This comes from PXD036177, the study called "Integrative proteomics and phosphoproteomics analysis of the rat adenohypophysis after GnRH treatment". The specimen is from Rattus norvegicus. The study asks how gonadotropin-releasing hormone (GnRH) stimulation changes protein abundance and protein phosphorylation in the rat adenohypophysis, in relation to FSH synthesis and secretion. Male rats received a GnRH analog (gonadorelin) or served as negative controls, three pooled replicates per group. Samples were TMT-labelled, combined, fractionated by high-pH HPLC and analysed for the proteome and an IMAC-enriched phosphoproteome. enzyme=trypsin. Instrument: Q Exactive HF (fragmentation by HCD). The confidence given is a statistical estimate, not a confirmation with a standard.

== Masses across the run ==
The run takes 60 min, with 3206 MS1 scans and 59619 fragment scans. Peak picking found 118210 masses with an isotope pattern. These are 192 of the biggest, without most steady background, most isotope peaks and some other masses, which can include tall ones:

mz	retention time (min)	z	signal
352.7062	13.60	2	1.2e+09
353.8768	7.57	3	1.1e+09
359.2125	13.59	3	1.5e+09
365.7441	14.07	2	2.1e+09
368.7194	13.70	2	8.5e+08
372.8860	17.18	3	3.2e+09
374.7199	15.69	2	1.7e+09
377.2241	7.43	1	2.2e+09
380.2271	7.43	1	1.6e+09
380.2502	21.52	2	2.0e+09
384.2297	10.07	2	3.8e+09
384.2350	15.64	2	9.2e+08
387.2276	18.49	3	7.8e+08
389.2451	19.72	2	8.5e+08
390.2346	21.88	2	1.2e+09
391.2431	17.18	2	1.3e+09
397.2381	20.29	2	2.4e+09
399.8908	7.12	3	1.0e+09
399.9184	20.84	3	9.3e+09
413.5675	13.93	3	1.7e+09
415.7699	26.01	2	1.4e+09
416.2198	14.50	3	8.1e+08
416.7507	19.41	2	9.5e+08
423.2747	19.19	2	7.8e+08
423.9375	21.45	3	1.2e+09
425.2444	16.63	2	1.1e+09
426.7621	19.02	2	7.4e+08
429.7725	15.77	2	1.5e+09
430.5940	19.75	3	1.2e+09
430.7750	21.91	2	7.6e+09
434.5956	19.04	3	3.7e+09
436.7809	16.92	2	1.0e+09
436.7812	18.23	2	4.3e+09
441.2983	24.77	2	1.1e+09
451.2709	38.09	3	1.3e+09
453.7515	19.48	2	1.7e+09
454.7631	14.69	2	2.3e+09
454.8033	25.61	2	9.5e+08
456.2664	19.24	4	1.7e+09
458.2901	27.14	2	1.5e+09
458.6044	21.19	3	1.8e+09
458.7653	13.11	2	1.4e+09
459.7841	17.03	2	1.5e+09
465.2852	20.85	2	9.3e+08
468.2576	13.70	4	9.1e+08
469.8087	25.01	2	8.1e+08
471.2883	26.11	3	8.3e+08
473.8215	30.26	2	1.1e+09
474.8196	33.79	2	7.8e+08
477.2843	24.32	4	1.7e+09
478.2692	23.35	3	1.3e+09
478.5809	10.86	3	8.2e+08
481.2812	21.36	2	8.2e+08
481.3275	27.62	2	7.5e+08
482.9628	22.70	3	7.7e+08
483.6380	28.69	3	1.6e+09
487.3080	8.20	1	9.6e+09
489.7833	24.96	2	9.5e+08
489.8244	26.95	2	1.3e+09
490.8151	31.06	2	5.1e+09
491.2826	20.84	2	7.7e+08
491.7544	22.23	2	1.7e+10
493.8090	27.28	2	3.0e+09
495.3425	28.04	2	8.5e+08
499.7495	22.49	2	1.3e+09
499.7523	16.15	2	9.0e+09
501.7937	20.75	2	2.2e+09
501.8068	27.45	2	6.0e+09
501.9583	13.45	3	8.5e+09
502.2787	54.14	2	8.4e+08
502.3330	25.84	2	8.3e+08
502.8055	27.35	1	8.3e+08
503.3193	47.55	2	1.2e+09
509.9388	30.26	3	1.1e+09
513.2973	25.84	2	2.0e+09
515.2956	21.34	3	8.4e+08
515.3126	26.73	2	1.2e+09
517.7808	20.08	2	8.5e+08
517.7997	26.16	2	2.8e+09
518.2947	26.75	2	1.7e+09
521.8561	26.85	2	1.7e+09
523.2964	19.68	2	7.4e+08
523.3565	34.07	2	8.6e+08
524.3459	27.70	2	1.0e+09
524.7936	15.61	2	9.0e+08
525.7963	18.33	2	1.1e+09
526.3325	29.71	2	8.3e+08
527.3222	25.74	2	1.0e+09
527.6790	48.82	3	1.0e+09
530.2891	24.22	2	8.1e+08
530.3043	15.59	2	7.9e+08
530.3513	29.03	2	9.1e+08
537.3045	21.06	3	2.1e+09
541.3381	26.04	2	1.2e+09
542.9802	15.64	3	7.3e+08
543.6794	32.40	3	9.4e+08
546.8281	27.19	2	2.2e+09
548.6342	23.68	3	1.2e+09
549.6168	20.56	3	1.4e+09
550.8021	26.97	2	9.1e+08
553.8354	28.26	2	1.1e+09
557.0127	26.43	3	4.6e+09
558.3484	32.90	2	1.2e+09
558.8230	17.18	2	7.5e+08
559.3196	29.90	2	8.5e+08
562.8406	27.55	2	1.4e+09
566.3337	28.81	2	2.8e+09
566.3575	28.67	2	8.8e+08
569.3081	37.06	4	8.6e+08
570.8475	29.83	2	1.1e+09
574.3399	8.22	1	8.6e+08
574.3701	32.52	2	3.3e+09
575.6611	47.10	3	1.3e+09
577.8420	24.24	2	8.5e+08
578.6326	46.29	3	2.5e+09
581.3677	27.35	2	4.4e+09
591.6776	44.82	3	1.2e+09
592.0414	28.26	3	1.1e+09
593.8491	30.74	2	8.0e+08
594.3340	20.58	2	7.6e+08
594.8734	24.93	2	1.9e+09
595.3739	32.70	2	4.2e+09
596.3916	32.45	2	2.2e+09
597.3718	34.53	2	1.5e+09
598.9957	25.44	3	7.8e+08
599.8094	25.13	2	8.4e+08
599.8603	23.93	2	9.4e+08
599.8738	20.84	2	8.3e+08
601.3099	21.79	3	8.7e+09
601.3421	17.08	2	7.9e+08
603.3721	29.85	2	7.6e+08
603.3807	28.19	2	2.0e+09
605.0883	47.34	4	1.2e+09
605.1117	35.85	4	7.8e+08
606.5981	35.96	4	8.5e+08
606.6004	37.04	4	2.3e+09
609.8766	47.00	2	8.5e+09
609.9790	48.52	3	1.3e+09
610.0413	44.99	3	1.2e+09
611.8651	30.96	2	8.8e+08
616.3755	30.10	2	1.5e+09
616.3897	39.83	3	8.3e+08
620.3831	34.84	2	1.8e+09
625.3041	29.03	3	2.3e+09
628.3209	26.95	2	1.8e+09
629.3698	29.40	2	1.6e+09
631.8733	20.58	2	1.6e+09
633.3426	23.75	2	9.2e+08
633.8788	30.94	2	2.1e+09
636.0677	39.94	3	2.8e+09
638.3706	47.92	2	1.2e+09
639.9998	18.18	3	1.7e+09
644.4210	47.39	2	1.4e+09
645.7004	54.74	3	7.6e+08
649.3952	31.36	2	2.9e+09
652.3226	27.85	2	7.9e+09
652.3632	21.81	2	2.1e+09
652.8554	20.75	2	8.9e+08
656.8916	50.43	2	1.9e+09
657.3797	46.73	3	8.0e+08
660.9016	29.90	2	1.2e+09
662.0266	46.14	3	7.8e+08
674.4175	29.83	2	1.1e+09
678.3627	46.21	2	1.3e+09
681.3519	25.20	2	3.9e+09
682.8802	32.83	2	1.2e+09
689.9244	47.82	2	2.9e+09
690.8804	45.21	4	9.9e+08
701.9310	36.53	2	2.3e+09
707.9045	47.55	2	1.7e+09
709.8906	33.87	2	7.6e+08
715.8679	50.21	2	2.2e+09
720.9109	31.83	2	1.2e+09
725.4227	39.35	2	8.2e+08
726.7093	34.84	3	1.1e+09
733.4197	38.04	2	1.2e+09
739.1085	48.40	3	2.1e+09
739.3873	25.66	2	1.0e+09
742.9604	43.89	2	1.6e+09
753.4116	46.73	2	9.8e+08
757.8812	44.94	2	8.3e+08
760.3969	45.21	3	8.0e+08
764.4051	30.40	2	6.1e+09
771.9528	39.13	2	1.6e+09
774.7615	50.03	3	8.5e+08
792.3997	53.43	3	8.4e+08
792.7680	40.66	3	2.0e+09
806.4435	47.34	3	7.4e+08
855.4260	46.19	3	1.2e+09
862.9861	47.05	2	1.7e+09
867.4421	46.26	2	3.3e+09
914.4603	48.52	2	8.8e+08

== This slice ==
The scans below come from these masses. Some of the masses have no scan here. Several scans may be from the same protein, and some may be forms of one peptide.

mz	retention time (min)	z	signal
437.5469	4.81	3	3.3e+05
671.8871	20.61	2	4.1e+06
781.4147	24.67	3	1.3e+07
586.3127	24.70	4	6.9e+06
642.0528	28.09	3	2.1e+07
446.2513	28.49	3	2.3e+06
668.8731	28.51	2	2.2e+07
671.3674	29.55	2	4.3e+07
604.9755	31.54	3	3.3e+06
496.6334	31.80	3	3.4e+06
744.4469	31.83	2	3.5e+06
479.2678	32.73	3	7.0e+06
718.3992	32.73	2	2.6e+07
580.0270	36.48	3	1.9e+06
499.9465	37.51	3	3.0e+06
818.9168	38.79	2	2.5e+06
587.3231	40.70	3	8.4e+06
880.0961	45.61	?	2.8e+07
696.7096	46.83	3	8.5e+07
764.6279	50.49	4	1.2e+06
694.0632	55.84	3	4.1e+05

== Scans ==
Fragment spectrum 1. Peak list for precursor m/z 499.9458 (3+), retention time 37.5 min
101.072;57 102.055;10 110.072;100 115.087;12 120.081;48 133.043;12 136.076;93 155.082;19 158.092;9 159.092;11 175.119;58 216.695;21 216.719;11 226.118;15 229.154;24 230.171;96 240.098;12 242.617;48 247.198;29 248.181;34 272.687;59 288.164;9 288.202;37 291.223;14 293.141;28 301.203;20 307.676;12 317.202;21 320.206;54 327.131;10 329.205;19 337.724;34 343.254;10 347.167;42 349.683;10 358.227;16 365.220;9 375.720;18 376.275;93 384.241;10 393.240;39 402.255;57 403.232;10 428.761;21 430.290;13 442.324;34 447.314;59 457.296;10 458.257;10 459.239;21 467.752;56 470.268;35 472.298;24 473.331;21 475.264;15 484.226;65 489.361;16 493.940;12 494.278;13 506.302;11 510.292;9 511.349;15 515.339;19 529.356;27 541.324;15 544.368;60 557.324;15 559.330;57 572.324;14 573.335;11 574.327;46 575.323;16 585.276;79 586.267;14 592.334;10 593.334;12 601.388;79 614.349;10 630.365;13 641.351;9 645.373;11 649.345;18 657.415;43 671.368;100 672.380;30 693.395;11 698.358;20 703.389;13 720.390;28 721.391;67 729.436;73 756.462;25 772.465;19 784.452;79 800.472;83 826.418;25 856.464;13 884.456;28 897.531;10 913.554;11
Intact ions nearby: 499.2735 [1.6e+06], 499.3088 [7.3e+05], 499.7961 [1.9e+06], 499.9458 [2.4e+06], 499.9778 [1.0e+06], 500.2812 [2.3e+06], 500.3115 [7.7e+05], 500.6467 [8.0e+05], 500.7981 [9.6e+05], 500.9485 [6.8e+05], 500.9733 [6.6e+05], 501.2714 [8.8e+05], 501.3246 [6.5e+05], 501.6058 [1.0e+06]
Proposed peptide: [TMT6plex]-LESLGALTHGDR (confidence 0.99)
Protein: Protein strawberry notch homolog 1 (Sbno1, Q5BJL5)
Annotation:
y1+: 175.119
y3+: 347.167
y4+: 484.226
y4++: 242.617
y5+: 585.276
y5++: 293.141
y6+: 698.358
y6++: 349.683
y8+: 826.418
b1+: 343.254
b2+: 472.298
b3+: 559.330
b5+: 729.436
b6+: 800.472
b7+: 913.554
y1-NH3+: 158.092
b3-H2O+: 541.324
parent-H2O+++: 493.940
immonium E: 102.055
immonium H: 110.072
cleaved tag: 230.171
parent-H2O+++ 13C: 494.278

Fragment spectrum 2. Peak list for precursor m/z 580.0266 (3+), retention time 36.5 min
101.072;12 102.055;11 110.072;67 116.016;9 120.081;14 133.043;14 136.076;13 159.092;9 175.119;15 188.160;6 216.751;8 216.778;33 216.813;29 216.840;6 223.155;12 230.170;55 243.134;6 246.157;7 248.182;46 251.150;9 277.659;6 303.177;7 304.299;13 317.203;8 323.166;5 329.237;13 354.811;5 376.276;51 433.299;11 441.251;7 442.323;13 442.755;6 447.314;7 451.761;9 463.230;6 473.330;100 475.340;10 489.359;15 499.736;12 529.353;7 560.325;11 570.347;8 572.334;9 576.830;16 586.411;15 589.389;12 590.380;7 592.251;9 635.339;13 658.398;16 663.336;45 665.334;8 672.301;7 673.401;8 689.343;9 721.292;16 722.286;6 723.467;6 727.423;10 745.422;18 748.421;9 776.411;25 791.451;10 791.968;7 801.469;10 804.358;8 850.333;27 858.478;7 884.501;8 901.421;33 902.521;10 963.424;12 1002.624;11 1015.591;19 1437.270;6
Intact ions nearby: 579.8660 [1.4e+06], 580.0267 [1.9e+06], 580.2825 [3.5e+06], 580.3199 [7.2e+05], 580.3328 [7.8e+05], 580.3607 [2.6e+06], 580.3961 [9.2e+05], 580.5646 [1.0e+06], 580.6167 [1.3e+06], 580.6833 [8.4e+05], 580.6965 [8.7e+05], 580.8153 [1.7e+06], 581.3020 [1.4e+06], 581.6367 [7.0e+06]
Proposed peptide: [TMT6plex]-TTQIQTIHIPK[TMT6plex] (confidence 0.99)
Protein: Protein FAM216A (Fam216a, Q5U1Y9)
Annotation:
y1+: 376.276
y2+: 473.330
y3+: 586.411
y4+: 723.467
b3+: 560.325
b4+: 673.401
b5+: 801.469
b6+: 902.521
b7+: 1015.591
b8++: 576.830
b6-H2O+: 884.501
immonium Q: 101.072
immonium H: 110.072
cleaved tag: 230.170
Likely interfering peptide: [TMT6plex]-SVSC[Carbamidomethyl]ILEEC[Carbamidomethyl]EQR/3 at m/z 580.28, with y1+ 175.119, y2+ 303.177, y4+ 592.251, b4+ 663.336, y5+ 721.292, y6+ 850.333, y7+ 963.424

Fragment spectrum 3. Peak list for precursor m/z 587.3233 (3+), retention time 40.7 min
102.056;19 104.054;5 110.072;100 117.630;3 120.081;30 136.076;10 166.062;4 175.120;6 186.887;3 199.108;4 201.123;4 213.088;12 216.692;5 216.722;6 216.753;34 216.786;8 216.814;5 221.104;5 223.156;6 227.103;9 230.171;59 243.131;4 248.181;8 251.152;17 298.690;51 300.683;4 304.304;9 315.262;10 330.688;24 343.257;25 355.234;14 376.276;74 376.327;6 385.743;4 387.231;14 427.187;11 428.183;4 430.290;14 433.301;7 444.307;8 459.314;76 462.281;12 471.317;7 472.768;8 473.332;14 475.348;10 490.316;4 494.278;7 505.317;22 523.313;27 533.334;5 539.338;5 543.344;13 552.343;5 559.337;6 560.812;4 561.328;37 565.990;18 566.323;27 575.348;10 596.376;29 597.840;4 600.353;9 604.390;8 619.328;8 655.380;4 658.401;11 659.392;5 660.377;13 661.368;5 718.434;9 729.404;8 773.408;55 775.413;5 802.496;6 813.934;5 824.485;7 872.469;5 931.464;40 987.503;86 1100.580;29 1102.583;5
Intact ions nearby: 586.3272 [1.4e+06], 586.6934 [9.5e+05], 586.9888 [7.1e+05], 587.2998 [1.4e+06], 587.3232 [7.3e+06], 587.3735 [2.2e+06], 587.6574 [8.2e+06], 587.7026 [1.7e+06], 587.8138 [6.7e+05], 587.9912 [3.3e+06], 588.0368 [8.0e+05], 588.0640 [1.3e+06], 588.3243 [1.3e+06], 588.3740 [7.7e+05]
Proposed peptide: [TMT6plex]-ISMPDVDLHM[Oxidation]K[TMT6plex] (confidence 0.99)
Protein: AHNAK nucleoprotein (Ahnak, A0ABK0LFP9)
Annotation:
y1+: 376.276
y2+: 523.313
y3+: 660.377
y3++: 330.688
y4++: 387.231
y6++: 494.278
y7+: 1102.583
b1+: 343.257
b2+: 430.290
b3+: 561.328
b5+: 773.408
b6+: 872.469
b7+: 987.503
b8+: 1100.580
b9++: 619.328
y2-CH4SO+: 459.314
y3-CH4SO+: 596.376
y3-CH4SO++: 298.690
y4-CH4SO++: 355.234
y5-CH4SO+: 824.485
y6-CH4SO++: 462.281
a1+: 315.262
a3+: 533.334
parent-CH4SO+++: 565.990
PD internal: 213.088
LH-CO internal: 223.156
LH internal: 251.152
immonium M: 104.054
immonium H: 110.072
cleaved tag: 230.171
parent-CH4SO+++ 13C: 566.323

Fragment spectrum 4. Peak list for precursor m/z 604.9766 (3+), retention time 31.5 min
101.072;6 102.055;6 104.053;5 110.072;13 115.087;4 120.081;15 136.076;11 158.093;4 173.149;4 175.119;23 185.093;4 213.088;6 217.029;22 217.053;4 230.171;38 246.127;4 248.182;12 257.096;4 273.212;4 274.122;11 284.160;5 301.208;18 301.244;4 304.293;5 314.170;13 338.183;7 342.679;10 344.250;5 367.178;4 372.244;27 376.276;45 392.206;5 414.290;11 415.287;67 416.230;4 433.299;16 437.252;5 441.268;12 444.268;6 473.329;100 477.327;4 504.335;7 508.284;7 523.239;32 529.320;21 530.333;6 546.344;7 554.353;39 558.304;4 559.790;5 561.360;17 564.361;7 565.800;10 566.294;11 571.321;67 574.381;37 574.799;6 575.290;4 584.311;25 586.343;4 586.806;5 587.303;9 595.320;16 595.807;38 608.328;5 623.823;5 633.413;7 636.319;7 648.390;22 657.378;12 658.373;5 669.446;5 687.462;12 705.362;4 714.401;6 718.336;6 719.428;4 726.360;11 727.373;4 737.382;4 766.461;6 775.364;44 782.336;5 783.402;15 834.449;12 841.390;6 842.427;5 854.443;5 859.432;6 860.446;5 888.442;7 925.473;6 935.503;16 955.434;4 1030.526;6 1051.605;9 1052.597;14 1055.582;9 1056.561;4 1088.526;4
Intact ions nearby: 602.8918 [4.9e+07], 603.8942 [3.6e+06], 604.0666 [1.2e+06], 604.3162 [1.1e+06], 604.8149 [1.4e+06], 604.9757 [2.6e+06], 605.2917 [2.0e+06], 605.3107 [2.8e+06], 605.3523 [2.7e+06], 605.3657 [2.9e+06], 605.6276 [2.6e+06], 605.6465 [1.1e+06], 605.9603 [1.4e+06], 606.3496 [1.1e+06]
Proposed peptide: [TMT6plex]-AAGEC[Carbamidomethyl]GLAAPDPGLER (confidence 0.99)
Protein: Testis-specific Y-encoded-like protein 5 (Tspyl5, D3ZLU5)
Annotation:
y1+: 175.119
y5+: 571.321
y7+: 783.402
y7++: 392.206
y8+: 854.443
y9+: 925.473
b1+: 301.208
b2+: 372.244
b4+: 558.304
b5+: 718.336
b6+: 775.364
b7+: 888.442
b9+: 1030.526
y1-NH3+: 158.093
a1+: 273.212
a2+: 344.250
a7+: 860.446
immonium E: 102.055
cleaved tag: 230.171

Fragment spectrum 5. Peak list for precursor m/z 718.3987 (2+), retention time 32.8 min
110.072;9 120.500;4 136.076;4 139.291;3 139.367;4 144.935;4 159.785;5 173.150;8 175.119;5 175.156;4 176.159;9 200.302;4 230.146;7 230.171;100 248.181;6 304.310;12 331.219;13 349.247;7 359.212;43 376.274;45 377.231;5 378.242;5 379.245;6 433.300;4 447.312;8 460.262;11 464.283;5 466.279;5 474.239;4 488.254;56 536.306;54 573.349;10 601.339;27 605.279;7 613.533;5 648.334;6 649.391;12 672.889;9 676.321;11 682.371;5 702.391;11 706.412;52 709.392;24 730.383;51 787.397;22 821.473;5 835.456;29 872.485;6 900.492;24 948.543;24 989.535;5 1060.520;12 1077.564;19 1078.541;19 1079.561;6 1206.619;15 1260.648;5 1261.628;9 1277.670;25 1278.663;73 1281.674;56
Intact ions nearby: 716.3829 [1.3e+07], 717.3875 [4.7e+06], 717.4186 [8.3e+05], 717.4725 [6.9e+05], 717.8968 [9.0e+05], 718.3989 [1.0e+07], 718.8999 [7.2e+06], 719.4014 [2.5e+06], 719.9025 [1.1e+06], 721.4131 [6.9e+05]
Proposed peptide: [TMT6plex]-EELEGIC[Carbamidomethyl]K[TMT6plex] (confidence 0.99)
Protein: Spliceosome associated factor 3, U4/U6 recycling protein (Sart3, D3ZAS8)
Annotation:
y1+: 376.274
y2+: 536.306
y3+: 649.391
y4+: 706.412
y5+: 835.456
y6+: 948.543
b1+: 359.212
b2+: 488.254
b3+: 601.339
b4+: 730.383
b5+: 787.397
b6+: 900.492
b7+: 1060.520
a1+: 331.219
a2+: 460.262
a3+: 573.349
a4+: 702.391
parent-H2O++: 709.392
cleaved tag: 230.171

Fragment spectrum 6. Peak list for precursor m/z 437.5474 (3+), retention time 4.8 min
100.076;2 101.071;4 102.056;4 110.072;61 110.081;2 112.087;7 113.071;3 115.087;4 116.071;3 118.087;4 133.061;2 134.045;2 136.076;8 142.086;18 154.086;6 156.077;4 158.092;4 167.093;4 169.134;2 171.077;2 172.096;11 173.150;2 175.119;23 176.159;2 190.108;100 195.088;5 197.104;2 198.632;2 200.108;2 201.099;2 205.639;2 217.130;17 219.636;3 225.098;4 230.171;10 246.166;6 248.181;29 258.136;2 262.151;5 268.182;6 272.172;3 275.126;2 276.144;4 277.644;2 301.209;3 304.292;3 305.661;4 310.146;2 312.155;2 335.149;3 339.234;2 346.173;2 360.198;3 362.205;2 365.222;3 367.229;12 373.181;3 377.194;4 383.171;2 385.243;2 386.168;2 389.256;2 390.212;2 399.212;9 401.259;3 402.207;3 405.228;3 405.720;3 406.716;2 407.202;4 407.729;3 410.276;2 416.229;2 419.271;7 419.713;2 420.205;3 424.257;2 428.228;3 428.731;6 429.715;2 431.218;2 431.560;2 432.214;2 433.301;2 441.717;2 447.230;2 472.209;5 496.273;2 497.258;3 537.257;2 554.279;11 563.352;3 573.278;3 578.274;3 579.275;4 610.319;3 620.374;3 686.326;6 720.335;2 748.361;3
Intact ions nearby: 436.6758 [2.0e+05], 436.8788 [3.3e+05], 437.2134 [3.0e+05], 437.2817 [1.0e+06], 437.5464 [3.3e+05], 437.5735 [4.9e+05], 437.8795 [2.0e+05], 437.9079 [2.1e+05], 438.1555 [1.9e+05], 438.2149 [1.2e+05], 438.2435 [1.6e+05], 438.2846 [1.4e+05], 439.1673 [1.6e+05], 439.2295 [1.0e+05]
Proposed peptide: [TMT6plex]-AHGDTQHC[Carbamidomethyl]R (confidence 0.95)
Protein: Spliceosome associated factor 3, U4/U6 recycling protein (Sart3, D3ZAS8)
Annotation:
y1+: 175.119
y2+: 335.149
y3+: 472.209
b1+: 301.209
b2++: 219.636
b4+: 610.319
b4++: 305.661
y1-NH3+: 158.092
a2+: 410.276
immonium Q: 101.071
immonium H: 110.072
immonium R-NH3: 112.087
cleaved tag: 230.171

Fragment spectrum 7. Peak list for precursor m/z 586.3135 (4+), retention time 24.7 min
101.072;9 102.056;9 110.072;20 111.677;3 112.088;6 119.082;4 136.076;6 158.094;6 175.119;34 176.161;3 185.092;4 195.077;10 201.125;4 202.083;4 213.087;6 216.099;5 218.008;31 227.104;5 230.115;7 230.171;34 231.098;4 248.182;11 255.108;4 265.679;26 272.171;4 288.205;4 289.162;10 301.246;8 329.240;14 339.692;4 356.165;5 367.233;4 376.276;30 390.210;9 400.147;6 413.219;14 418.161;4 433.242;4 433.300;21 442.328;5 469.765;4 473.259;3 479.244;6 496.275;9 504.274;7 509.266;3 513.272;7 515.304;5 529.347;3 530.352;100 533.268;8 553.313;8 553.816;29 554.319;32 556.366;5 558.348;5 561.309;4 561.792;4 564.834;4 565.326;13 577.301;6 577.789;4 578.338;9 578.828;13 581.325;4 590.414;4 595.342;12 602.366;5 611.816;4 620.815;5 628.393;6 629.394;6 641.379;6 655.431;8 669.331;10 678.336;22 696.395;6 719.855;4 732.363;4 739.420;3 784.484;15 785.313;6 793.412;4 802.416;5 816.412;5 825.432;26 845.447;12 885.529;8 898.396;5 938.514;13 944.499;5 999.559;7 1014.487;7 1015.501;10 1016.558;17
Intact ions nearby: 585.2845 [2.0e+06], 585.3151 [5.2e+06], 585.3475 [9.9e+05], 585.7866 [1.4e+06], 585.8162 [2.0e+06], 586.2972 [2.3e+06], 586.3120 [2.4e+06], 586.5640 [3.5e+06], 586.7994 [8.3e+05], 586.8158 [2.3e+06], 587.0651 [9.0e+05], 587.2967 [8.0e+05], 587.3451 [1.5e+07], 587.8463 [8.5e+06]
Proposed peptide: [TMT6plex]-HEVTEISNTDVETQPGK[TMT6plex] (confidence 0.99)
Protein: AHNAK nucleoprotein (Ahnak, A0ABK0LFP9)
Annotation:
y1+: 376.276
y2+: 433.300
y3+: 530.352
y3++: 265.679
b1+: 367.233
b2+: 496.275
b3+: 595.342
b4+: 696.395
b5+: 825.432
b5++: 413.219
b6+: 938.514
b6++: 469.765
b7++: 513.272
b9++: 620.815
b10++: 678.336
y4-NH3+: 641.379
b4-H2O++: 339.692
b7-H2O++: 504.274
b8-NH3++: 561.792
b9-H2O++: 611.816
b10-H2O++: 669.331
SNTD internal: 418.161
immonium Q: 101.072
immonium E: 102.056
immonium H: 110.072
cleaved tag: 230.171

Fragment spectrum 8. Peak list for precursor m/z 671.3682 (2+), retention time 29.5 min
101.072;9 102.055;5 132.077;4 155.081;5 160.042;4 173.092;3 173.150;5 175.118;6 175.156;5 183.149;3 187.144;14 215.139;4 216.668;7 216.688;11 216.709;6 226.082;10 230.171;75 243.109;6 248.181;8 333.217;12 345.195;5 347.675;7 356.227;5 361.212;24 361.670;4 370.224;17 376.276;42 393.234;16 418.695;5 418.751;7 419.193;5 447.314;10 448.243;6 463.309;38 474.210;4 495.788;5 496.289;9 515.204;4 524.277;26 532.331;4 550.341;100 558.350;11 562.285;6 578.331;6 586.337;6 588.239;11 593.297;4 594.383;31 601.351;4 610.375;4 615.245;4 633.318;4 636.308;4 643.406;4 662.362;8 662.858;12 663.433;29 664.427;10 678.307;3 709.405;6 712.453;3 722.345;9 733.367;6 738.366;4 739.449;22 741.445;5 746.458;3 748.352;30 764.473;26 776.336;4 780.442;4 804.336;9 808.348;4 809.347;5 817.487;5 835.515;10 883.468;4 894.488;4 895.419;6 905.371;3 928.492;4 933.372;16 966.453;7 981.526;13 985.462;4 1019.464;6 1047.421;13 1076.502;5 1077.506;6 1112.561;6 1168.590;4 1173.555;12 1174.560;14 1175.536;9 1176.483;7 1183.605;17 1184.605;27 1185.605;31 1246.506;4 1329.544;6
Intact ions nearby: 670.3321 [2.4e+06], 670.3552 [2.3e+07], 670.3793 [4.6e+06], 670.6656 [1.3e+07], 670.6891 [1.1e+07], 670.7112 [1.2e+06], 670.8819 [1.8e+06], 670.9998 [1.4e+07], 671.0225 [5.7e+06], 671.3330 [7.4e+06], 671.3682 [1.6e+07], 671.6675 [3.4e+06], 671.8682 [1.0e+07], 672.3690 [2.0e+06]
Proposed peptide: [TMT6plex]-MSNADFAK[TMT6plex] (confidence 0.99)
Protein: Spliceosome associated factor 3, U4/U6 recycling protein (Sart3, D3ZAS8)
Annotation:
y1+: 376.276
y2+: 447.314
y3+: 594.383
y4+: 709.405
y5+: 780.442
y6+: 894.488
y7+: 981.526
b1+: 361.212
b2+: 448.243
b3+: 562.285
b4+: 633.318
b5+: 748.352
b6+: 895.419
b7+: 966.453
a1+: 333.217
parent-H2O++: 662.362
parent-NH3++: 662.858
cleaved tag: 230.171

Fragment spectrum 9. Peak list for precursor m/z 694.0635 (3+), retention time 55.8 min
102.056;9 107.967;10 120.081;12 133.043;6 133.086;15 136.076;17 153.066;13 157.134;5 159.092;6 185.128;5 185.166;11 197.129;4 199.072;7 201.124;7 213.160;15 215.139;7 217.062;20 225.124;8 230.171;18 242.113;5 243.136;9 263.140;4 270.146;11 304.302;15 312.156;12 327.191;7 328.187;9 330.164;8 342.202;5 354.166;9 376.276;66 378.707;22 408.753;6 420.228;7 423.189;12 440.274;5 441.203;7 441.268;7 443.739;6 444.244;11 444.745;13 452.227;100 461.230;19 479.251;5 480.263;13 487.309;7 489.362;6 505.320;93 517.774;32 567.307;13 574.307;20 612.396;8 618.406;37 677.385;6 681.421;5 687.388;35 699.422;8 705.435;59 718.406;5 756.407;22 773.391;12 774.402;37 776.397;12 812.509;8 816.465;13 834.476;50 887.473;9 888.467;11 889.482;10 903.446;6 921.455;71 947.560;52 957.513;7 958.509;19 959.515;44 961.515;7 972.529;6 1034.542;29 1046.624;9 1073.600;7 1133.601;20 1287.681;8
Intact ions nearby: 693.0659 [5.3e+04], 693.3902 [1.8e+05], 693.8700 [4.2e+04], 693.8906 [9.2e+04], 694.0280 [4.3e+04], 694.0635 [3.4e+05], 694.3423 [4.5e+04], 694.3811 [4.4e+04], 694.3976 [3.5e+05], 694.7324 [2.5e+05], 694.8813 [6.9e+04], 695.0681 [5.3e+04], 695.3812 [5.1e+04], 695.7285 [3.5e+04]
Proposed peptide: [TMT6plex]-SAADLSM[Oxidation]LVLESLEK[TMT6plex] (confidence 0.99)
Protein: Sad1 and UNC84 domain containing 1 (Get4, A0A8I6A965)
Annotation:
y1+: 376.276
y2+: 505.320
y3+: 618.406
y4+: 705.435
y5+: 834.476
y6+: 947.560
y7+: 1046.624
b4+: 574.307
b5+: 687.388
b7+: 921.455
b8+: 1034.542
b9+: 1133.601
y2-H2O+: 487.309
y5-H2O+: 816.465
b3-H2O+: 441.268
b6-H2O+: 756.407
b7-H2O+: 903.446
LV-CO internal: 185.166
LS internal: 201.124
LV internal: 213.160
LE-CO internal: 215.139
LE-H2O internal: 225.124
LE internal: 243.136
LES-H2O internal: 312.156
LES internal: 330.164
VLE internal: 342.202
immonium E: 102.056
cleaved tag: 230.171

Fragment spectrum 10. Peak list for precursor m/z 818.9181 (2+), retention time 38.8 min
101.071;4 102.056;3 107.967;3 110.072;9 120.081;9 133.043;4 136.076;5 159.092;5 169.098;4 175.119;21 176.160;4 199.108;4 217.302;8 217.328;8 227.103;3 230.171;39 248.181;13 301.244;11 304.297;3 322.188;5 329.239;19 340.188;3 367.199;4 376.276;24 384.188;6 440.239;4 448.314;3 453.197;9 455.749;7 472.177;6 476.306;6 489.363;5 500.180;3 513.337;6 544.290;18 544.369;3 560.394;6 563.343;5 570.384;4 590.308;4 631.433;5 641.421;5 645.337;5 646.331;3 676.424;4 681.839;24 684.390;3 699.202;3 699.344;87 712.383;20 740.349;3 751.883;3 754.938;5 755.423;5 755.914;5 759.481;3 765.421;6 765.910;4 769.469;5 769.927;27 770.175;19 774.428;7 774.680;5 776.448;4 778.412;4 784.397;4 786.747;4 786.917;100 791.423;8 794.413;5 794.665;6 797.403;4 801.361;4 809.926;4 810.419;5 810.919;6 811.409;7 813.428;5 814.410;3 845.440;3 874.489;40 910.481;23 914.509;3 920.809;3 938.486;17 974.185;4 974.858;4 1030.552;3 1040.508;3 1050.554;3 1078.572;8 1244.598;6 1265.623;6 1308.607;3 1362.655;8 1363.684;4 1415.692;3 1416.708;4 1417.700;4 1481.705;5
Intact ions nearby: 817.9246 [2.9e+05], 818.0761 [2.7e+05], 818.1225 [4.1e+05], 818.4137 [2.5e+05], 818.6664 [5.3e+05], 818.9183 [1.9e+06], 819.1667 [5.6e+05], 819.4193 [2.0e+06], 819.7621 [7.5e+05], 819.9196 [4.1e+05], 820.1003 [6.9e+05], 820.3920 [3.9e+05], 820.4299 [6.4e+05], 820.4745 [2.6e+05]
Proposed peptide: [TMT6plex]-VFSLM[Oxidation]DPNSPER (confidence 0.95)
Protein: Sad1 and UNC84 domain containing 1 (Get4, A0A8I6A965)
Annotation:
y1+: 175.119
y6+: 699.344
b1+: 329.239
b2+: 476.306
b3+: 563.343
b4+: 676.424
b6+: 938.486
y3-NH3+: 384.188
y11-CH4SO+: 1244.598
b6-CH4SO+: 874.489
a1+: 301.244
a2+: 448.314
parent-CH4SO++: 786.917
immonium E: 102.056
immonium F: 120.081
cleaved tag: 230.171

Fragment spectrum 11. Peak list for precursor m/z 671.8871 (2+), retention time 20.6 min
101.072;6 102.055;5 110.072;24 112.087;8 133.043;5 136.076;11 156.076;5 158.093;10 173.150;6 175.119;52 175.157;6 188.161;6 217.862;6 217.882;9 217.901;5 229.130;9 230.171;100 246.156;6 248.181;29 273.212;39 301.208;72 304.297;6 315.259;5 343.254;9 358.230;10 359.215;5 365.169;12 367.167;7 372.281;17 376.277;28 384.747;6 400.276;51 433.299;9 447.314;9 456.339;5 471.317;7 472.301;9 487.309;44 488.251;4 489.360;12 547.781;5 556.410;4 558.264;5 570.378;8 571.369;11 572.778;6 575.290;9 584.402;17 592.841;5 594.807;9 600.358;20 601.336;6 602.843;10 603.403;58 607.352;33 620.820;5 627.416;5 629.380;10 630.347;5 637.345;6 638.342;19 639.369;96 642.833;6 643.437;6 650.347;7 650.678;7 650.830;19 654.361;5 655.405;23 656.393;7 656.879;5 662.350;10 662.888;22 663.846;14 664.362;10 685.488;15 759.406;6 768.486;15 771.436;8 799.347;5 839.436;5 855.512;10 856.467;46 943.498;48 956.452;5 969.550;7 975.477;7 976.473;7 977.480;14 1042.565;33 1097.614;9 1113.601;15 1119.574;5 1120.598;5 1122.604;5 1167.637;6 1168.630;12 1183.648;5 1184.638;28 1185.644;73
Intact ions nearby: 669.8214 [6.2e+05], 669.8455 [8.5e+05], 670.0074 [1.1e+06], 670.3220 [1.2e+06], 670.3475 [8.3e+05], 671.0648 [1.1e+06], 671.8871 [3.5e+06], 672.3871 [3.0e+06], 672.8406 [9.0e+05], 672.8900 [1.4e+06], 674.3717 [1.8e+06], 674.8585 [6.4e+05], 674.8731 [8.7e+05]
Proposed peptide: [TMT6plex]-AVSPALSGGQAR (confidence 0.99)
Protein: Ras-related protein Rab-12 (Rab12, P35284)
Annotation:
y1+: 175.119
y2+: 246.156
y5+: 488.251
y6+: 575.290
y8+: 759.406
y9+: 856.467
y10+: 943.498
y11+: 1042.565
b1+: 301.208
b2+: 400.276
b3+: 487.309
b5+: 655.405
b6+: 768.486
b7+: 855.512
b9+: 969.550
b10+: 1097.614
y1-NH3+: 158.093
y2-NH3+: 229.130
y6-NH3+: 558.264
y9-NH3+: 839.436
a1+: 273.212
a2+: 372.281
parent-H2O++: 662.888
immonium Q: 101.072
immonium R-NH3: 112.087
cleaved tag: 230.171

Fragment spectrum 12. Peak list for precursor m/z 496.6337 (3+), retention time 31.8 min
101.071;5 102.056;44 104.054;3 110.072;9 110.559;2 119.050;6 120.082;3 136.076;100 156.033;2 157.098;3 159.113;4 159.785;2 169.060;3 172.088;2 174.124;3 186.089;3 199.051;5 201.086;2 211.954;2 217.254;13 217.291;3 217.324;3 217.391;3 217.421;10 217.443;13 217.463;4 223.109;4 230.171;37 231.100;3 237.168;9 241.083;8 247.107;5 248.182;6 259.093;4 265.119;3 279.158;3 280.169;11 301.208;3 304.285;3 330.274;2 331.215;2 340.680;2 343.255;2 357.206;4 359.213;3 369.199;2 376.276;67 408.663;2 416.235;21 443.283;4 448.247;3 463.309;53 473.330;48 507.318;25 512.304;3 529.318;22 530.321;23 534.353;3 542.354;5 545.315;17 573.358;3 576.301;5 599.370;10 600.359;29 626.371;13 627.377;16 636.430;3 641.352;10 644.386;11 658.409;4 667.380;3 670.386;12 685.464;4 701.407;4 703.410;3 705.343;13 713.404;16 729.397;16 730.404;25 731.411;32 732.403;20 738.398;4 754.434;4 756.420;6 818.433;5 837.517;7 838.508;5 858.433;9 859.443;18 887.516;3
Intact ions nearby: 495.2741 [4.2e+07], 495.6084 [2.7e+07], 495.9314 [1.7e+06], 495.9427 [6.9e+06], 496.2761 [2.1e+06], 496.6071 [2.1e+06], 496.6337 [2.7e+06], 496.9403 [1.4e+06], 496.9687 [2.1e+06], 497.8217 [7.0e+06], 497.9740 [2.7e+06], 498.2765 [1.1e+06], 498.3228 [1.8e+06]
Proposed peptide: [TMT6plex]-DSIVSVGQPK[TMT6plex] (confidence 0.99)
Protein: Synaptic vesicle glycoprotein 2C (Sv2c, Q9Z2I6)
Annotation:
y1+: 376.276
y2+: 473.330
y2++: 237.168
y4+: 658.409
b3+: 545.315
b4+: 644.386
b5+: 731.411
b7+: 887.516
b4-H2O+: 626.371
b5-H2O+: 713.404
immonium Q: 101.071
cleaved tag: 230.171
Likely interfering peptide: [TMT6plex]-M[Oxidation]AQELYMK[TMT6plex]/3 at m/z 496.61, with b2+ 448.247, y2+ 507.318, b3+ 576.301, y3+ 670.386, b4+ 705.343, b5+ 818.433

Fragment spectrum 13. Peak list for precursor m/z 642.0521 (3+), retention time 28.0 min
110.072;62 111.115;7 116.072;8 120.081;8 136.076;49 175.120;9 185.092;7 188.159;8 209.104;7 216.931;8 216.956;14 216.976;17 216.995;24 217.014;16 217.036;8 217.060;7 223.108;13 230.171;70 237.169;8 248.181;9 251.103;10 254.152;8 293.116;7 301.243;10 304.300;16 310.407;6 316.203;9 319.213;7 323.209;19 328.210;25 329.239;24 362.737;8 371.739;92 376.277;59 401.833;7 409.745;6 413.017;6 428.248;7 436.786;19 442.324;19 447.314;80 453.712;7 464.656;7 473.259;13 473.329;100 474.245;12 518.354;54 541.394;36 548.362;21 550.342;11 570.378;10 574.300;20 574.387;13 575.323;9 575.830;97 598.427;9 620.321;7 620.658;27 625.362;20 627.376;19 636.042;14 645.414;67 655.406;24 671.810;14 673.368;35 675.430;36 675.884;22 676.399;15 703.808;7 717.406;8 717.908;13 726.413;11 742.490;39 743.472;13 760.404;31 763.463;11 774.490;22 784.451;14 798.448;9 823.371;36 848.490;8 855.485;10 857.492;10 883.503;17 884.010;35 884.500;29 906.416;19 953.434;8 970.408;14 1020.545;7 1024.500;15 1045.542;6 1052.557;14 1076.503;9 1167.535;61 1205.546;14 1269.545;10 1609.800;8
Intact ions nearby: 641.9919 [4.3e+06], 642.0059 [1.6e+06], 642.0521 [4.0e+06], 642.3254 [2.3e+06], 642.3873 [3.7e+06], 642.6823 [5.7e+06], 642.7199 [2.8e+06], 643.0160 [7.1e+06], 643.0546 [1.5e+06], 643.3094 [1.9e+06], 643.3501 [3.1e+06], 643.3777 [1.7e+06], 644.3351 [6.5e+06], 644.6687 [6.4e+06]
Proposed peptide: [TMT6plex]-VK[TMT6plex]GEYDVTTPK[TMT6plex] (confidence 0.99)
Protein: AHNAK nucleoprotein (Ahnak, A0ABK0LFP9)
Annotation:
y1+: 376.277
y2+: 473.329
y2++: 237.169
y3+: 574.387
y4+: 675.430
y5+: 774.490
y10++: 798.448
b1+: 329.239
b4++: 436.786
b6++: 575.830
b7++: 625.362
b8++: 675.884
b9++: 726.413
b9-H2O++: 717.406
b9-NH3++: 717.908
a1+: 301.243
parent-H2O+++: 636.042
immonium Y: 136.076
cleaved tag: 230.171

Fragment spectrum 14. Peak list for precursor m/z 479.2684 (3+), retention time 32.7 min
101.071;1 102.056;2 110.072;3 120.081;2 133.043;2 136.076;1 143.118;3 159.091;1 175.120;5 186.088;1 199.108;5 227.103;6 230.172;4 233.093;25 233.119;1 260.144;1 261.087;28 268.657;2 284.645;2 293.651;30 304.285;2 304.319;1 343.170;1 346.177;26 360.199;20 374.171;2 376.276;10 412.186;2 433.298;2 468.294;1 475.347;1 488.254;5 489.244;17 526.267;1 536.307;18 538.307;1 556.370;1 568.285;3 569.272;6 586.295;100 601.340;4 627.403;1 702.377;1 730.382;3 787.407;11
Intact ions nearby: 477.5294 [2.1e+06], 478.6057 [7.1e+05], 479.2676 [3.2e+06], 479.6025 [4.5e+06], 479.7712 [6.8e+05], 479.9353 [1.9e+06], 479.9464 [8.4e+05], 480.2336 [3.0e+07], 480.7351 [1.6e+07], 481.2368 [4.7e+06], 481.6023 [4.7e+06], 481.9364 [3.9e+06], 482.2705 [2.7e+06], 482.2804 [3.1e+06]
Same neutral mass as scan 5, in a different charge state and at about the same time. The peaks in common include that scan's b2+, b3+, b4+, b5+, y1+ and y2+.
Proposed peptide: [TMT6plex]-EELEGIC[Carbamidomethyl]K[TMT6plex] (confidence 0.90)
Protein: Spliceosome associated factor 3, U4/U6 recycling protein (Sart3, D3ZAS8)
Annotation:
y1+: 376.276
y2+: 536.307
y2++: 268.657
b2+: 488.254
b3+: 601.340
b4+: 730.382
b5+: 787.407
y2-NH3++: 260.144
immonium E: 102.056
immonium C(cam): 133.043
cleaved tag: 230.172

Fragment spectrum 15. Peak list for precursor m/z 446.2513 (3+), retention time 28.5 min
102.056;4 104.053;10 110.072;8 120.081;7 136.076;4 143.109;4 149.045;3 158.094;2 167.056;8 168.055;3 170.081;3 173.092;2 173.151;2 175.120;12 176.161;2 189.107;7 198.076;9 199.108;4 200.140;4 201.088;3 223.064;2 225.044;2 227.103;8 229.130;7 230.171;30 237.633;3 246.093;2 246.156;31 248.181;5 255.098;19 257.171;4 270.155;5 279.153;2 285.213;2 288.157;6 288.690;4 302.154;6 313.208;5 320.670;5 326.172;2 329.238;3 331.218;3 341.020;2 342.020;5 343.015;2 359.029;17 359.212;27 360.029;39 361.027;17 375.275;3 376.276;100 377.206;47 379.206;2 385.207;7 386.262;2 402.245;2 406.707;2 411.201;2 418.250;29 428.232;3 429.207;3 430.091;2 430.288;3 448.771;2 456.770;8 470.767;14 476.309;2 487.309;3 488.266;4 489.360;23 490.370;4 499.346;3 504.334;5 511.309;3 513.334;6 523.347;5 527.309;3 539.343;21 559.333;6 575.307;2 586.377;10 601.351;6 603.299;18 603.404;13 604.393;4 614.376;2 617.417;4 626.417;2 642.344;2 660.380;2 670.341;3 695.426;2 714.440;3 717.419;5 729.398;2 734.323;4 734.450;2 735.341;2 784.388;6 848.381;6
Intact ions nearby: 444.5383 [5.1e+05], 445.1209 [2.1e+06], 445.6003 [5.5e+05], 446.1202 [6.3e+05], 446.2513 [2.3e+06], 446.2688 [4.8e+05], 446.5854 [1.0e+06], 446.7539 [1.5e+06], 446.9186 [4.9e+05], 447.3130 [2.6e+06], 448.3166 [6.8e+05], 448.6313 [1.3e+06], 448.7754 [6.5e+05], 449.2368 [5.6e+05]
Proposed peptide: [TMT6plex]-M[Oxidation]PEMNIK[TMT6plex] (confidence 0.99)
Protein: AHNAK nucleoprotein (Ahnak, A0ABK0LFP9)
Annotation:
y1+: 376.276
y2+: 489.360
y3+: 603.404
y4+: 734.450
b1+: 377.206
b3+: 603.299
b5+: 848.381
y3-NH3+: 586.377
y4-NH3+: 717.419
y4-NH3++: 359.212
b4-CH4SO+: 670.341
b5-CH4SO+: 784.388
a3+: 575.307
immonium E: 102.056
immonium M: 104.053
cleaved tag: 230.171

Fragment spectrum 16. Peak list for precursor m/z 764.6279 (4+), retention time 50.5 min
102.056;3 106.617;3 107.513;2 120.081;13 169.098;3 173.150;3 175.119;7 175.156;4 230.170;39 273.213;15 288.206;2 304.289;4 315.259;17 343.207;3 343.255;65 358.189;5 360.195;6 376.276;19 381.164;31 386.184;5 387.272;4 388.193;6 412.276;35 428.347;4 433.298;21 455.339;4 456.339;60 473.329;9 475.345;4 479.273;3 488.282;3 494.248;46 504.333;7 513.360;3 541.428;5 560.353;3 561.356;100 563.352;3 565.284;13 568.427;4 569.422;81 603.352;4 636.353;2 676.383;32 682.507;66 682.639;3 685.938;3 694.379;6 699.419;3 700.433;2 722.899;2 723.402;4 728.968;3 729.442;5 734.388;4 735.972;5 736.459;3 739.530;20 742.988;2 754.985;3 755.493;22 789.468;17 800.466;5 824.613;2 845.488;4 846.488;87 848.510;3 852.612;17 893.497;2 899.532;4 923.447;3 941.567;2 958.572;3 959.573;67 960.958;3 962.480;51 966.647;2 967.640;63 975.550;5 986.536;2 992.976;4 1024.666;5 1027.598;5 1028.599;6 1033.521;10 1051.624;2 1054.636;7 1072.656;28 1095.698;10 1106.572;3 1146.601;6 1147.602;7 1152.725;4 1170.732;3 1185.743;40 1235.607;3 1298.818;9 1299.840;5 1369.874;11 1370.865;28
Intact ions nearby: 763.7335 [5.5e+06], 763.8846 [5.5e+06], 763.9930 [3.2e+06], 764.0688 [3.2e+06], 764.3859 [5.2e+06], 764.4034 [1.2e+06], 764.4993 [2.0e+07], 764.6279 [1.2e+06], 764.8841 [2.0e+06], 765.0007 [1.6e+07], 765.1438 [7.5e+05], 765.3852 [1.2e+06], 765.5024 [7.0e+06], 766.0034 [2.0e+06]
Proposed peptide: [TMT6plex]-VLATDFDDEFDDEEPLPAIGTC[Carbamidomethyl]K[TMT6plex] (confidence 0.90)
Protein: Formin-binding protein 1 (Fnbp1, Q8R511)
Annotation:
y1+: 376.276
y4+: 694.379
y7+: 975.550
y7++: 488.282
b3+: 513.360
b5+: 729.442
b8+: 1106.572
b9+: 1235.607
y5-H2O+: 789.468
y7-H2O++: 479.273
immonium E: 102.056
immonium F: 120.081
cleaved tag: 230.170

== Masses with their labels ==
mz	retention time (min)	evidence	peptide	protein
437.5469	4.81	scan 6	[TMT6plex]-AHGDTQHC[Carbamidomethyl]R	Sart3
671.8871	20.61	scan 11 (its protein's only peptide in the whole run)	[TMT6plex]-AVSPALSGGQAR	Rab12 (rests on one peptide)
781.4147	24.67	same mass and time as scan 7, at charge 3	[TMT6plex]-HEVTEISNTDVETQPGK[TMT6plex]	Ahnak
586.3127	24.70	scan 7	[TMT6plex]-HEVTEISNTDVETQPGK[TMT6plex]	Ahnak
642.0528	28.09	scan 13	[TMT6plex]-VK[TMT6plex]GEYDVTTPK[TMT6plex]	Ahnak
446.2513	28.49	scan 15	[TMT6plex]-M[Oxidation]PEMNIK[TMT6plex]	Ahnak
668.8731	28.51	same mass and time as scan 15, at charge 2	[TMT6plex]-M[Oxidation]PEMNIK[TMT6plex]	Ahnak
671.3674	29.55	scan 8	[TMT6plex]-MSNADFAK[TMT6plex]	Sart3
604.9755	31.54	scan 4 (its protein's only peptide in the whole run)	[TMT6plex]-AAGEC[Carbamidomethyl]GLAAPDPGLER	Tspyl5 (rests on one peptide)
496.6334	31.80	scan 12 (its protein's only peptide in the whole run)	[TMT6plex]-DSIVSVGQPK[TMT6plex]	Sv2c (rests on one peptide)
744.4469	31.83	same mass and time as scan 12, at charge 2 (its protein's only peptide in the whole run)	[TMT6plex]-DSIVSVGQPK[TMT6plex]	Sv2c (rests on one peptide)
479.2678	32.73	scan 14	[TMT6plex]-EELEGIC[Carbamidomethyl]K[TMT6plex]	Sart3
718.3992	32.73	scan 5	[TMT6plex]-EELEGIC[Carbamidomethyl]K[TMT6plex]	Sart3
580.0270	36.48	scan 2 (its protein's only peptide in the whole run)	[TMT6plex]-TTQIQTIHIPK[TMT6plex]	Fam216a (rests on one peptide)
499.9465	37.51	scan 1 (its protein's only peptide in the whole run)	[TMT6plex]-LESLGALTHGDR	Sbno1 (rests on one peptide)
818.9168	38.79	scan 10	[TMT6plex]-VFSLM[Oxidation]DPNSPER	Get4
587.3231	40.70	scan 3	[TMT6plex]-ISMPDVDLHM[Oxidation]K[TMT6plex]	Ahnak
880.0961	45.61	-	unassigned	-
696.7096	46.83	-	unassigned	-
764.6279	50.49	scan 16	[TMT6plex]-VLATDFDDEFDDEEPLPAIGTC[Carbamidomethyl]K[TMT6plex]	Fnbp1
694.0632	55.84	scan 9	[TMT6plex]-SAADLSM[Oxidation]LVLESLEK[TMT6plex]	Get4

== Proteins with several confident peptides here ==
- Scans 3, 7, 13 and 15: 4 peptides of AHNAK nucleoprotein (Ahnak, A0ABK0LFP9). These scans cover residues 223-239, 743-753, 966-972 and 976-986 of its 5678 residues.
- Scans 5, 6, 8 and 14: 3 peptides of Spliceosome associated factor 3, U4/U6 recycling protein (Sart3, D3ZAS8). These scans cover residues 537-545, 831-838 and 966-973 of its 978 residues.
- Scans 9 and 10: 2 peptides of Sad1 and UNC84 domain containing 1 (Get4, A0A8I6A965). These scans cover residues 84-98 and 114-125 of its 335 residues.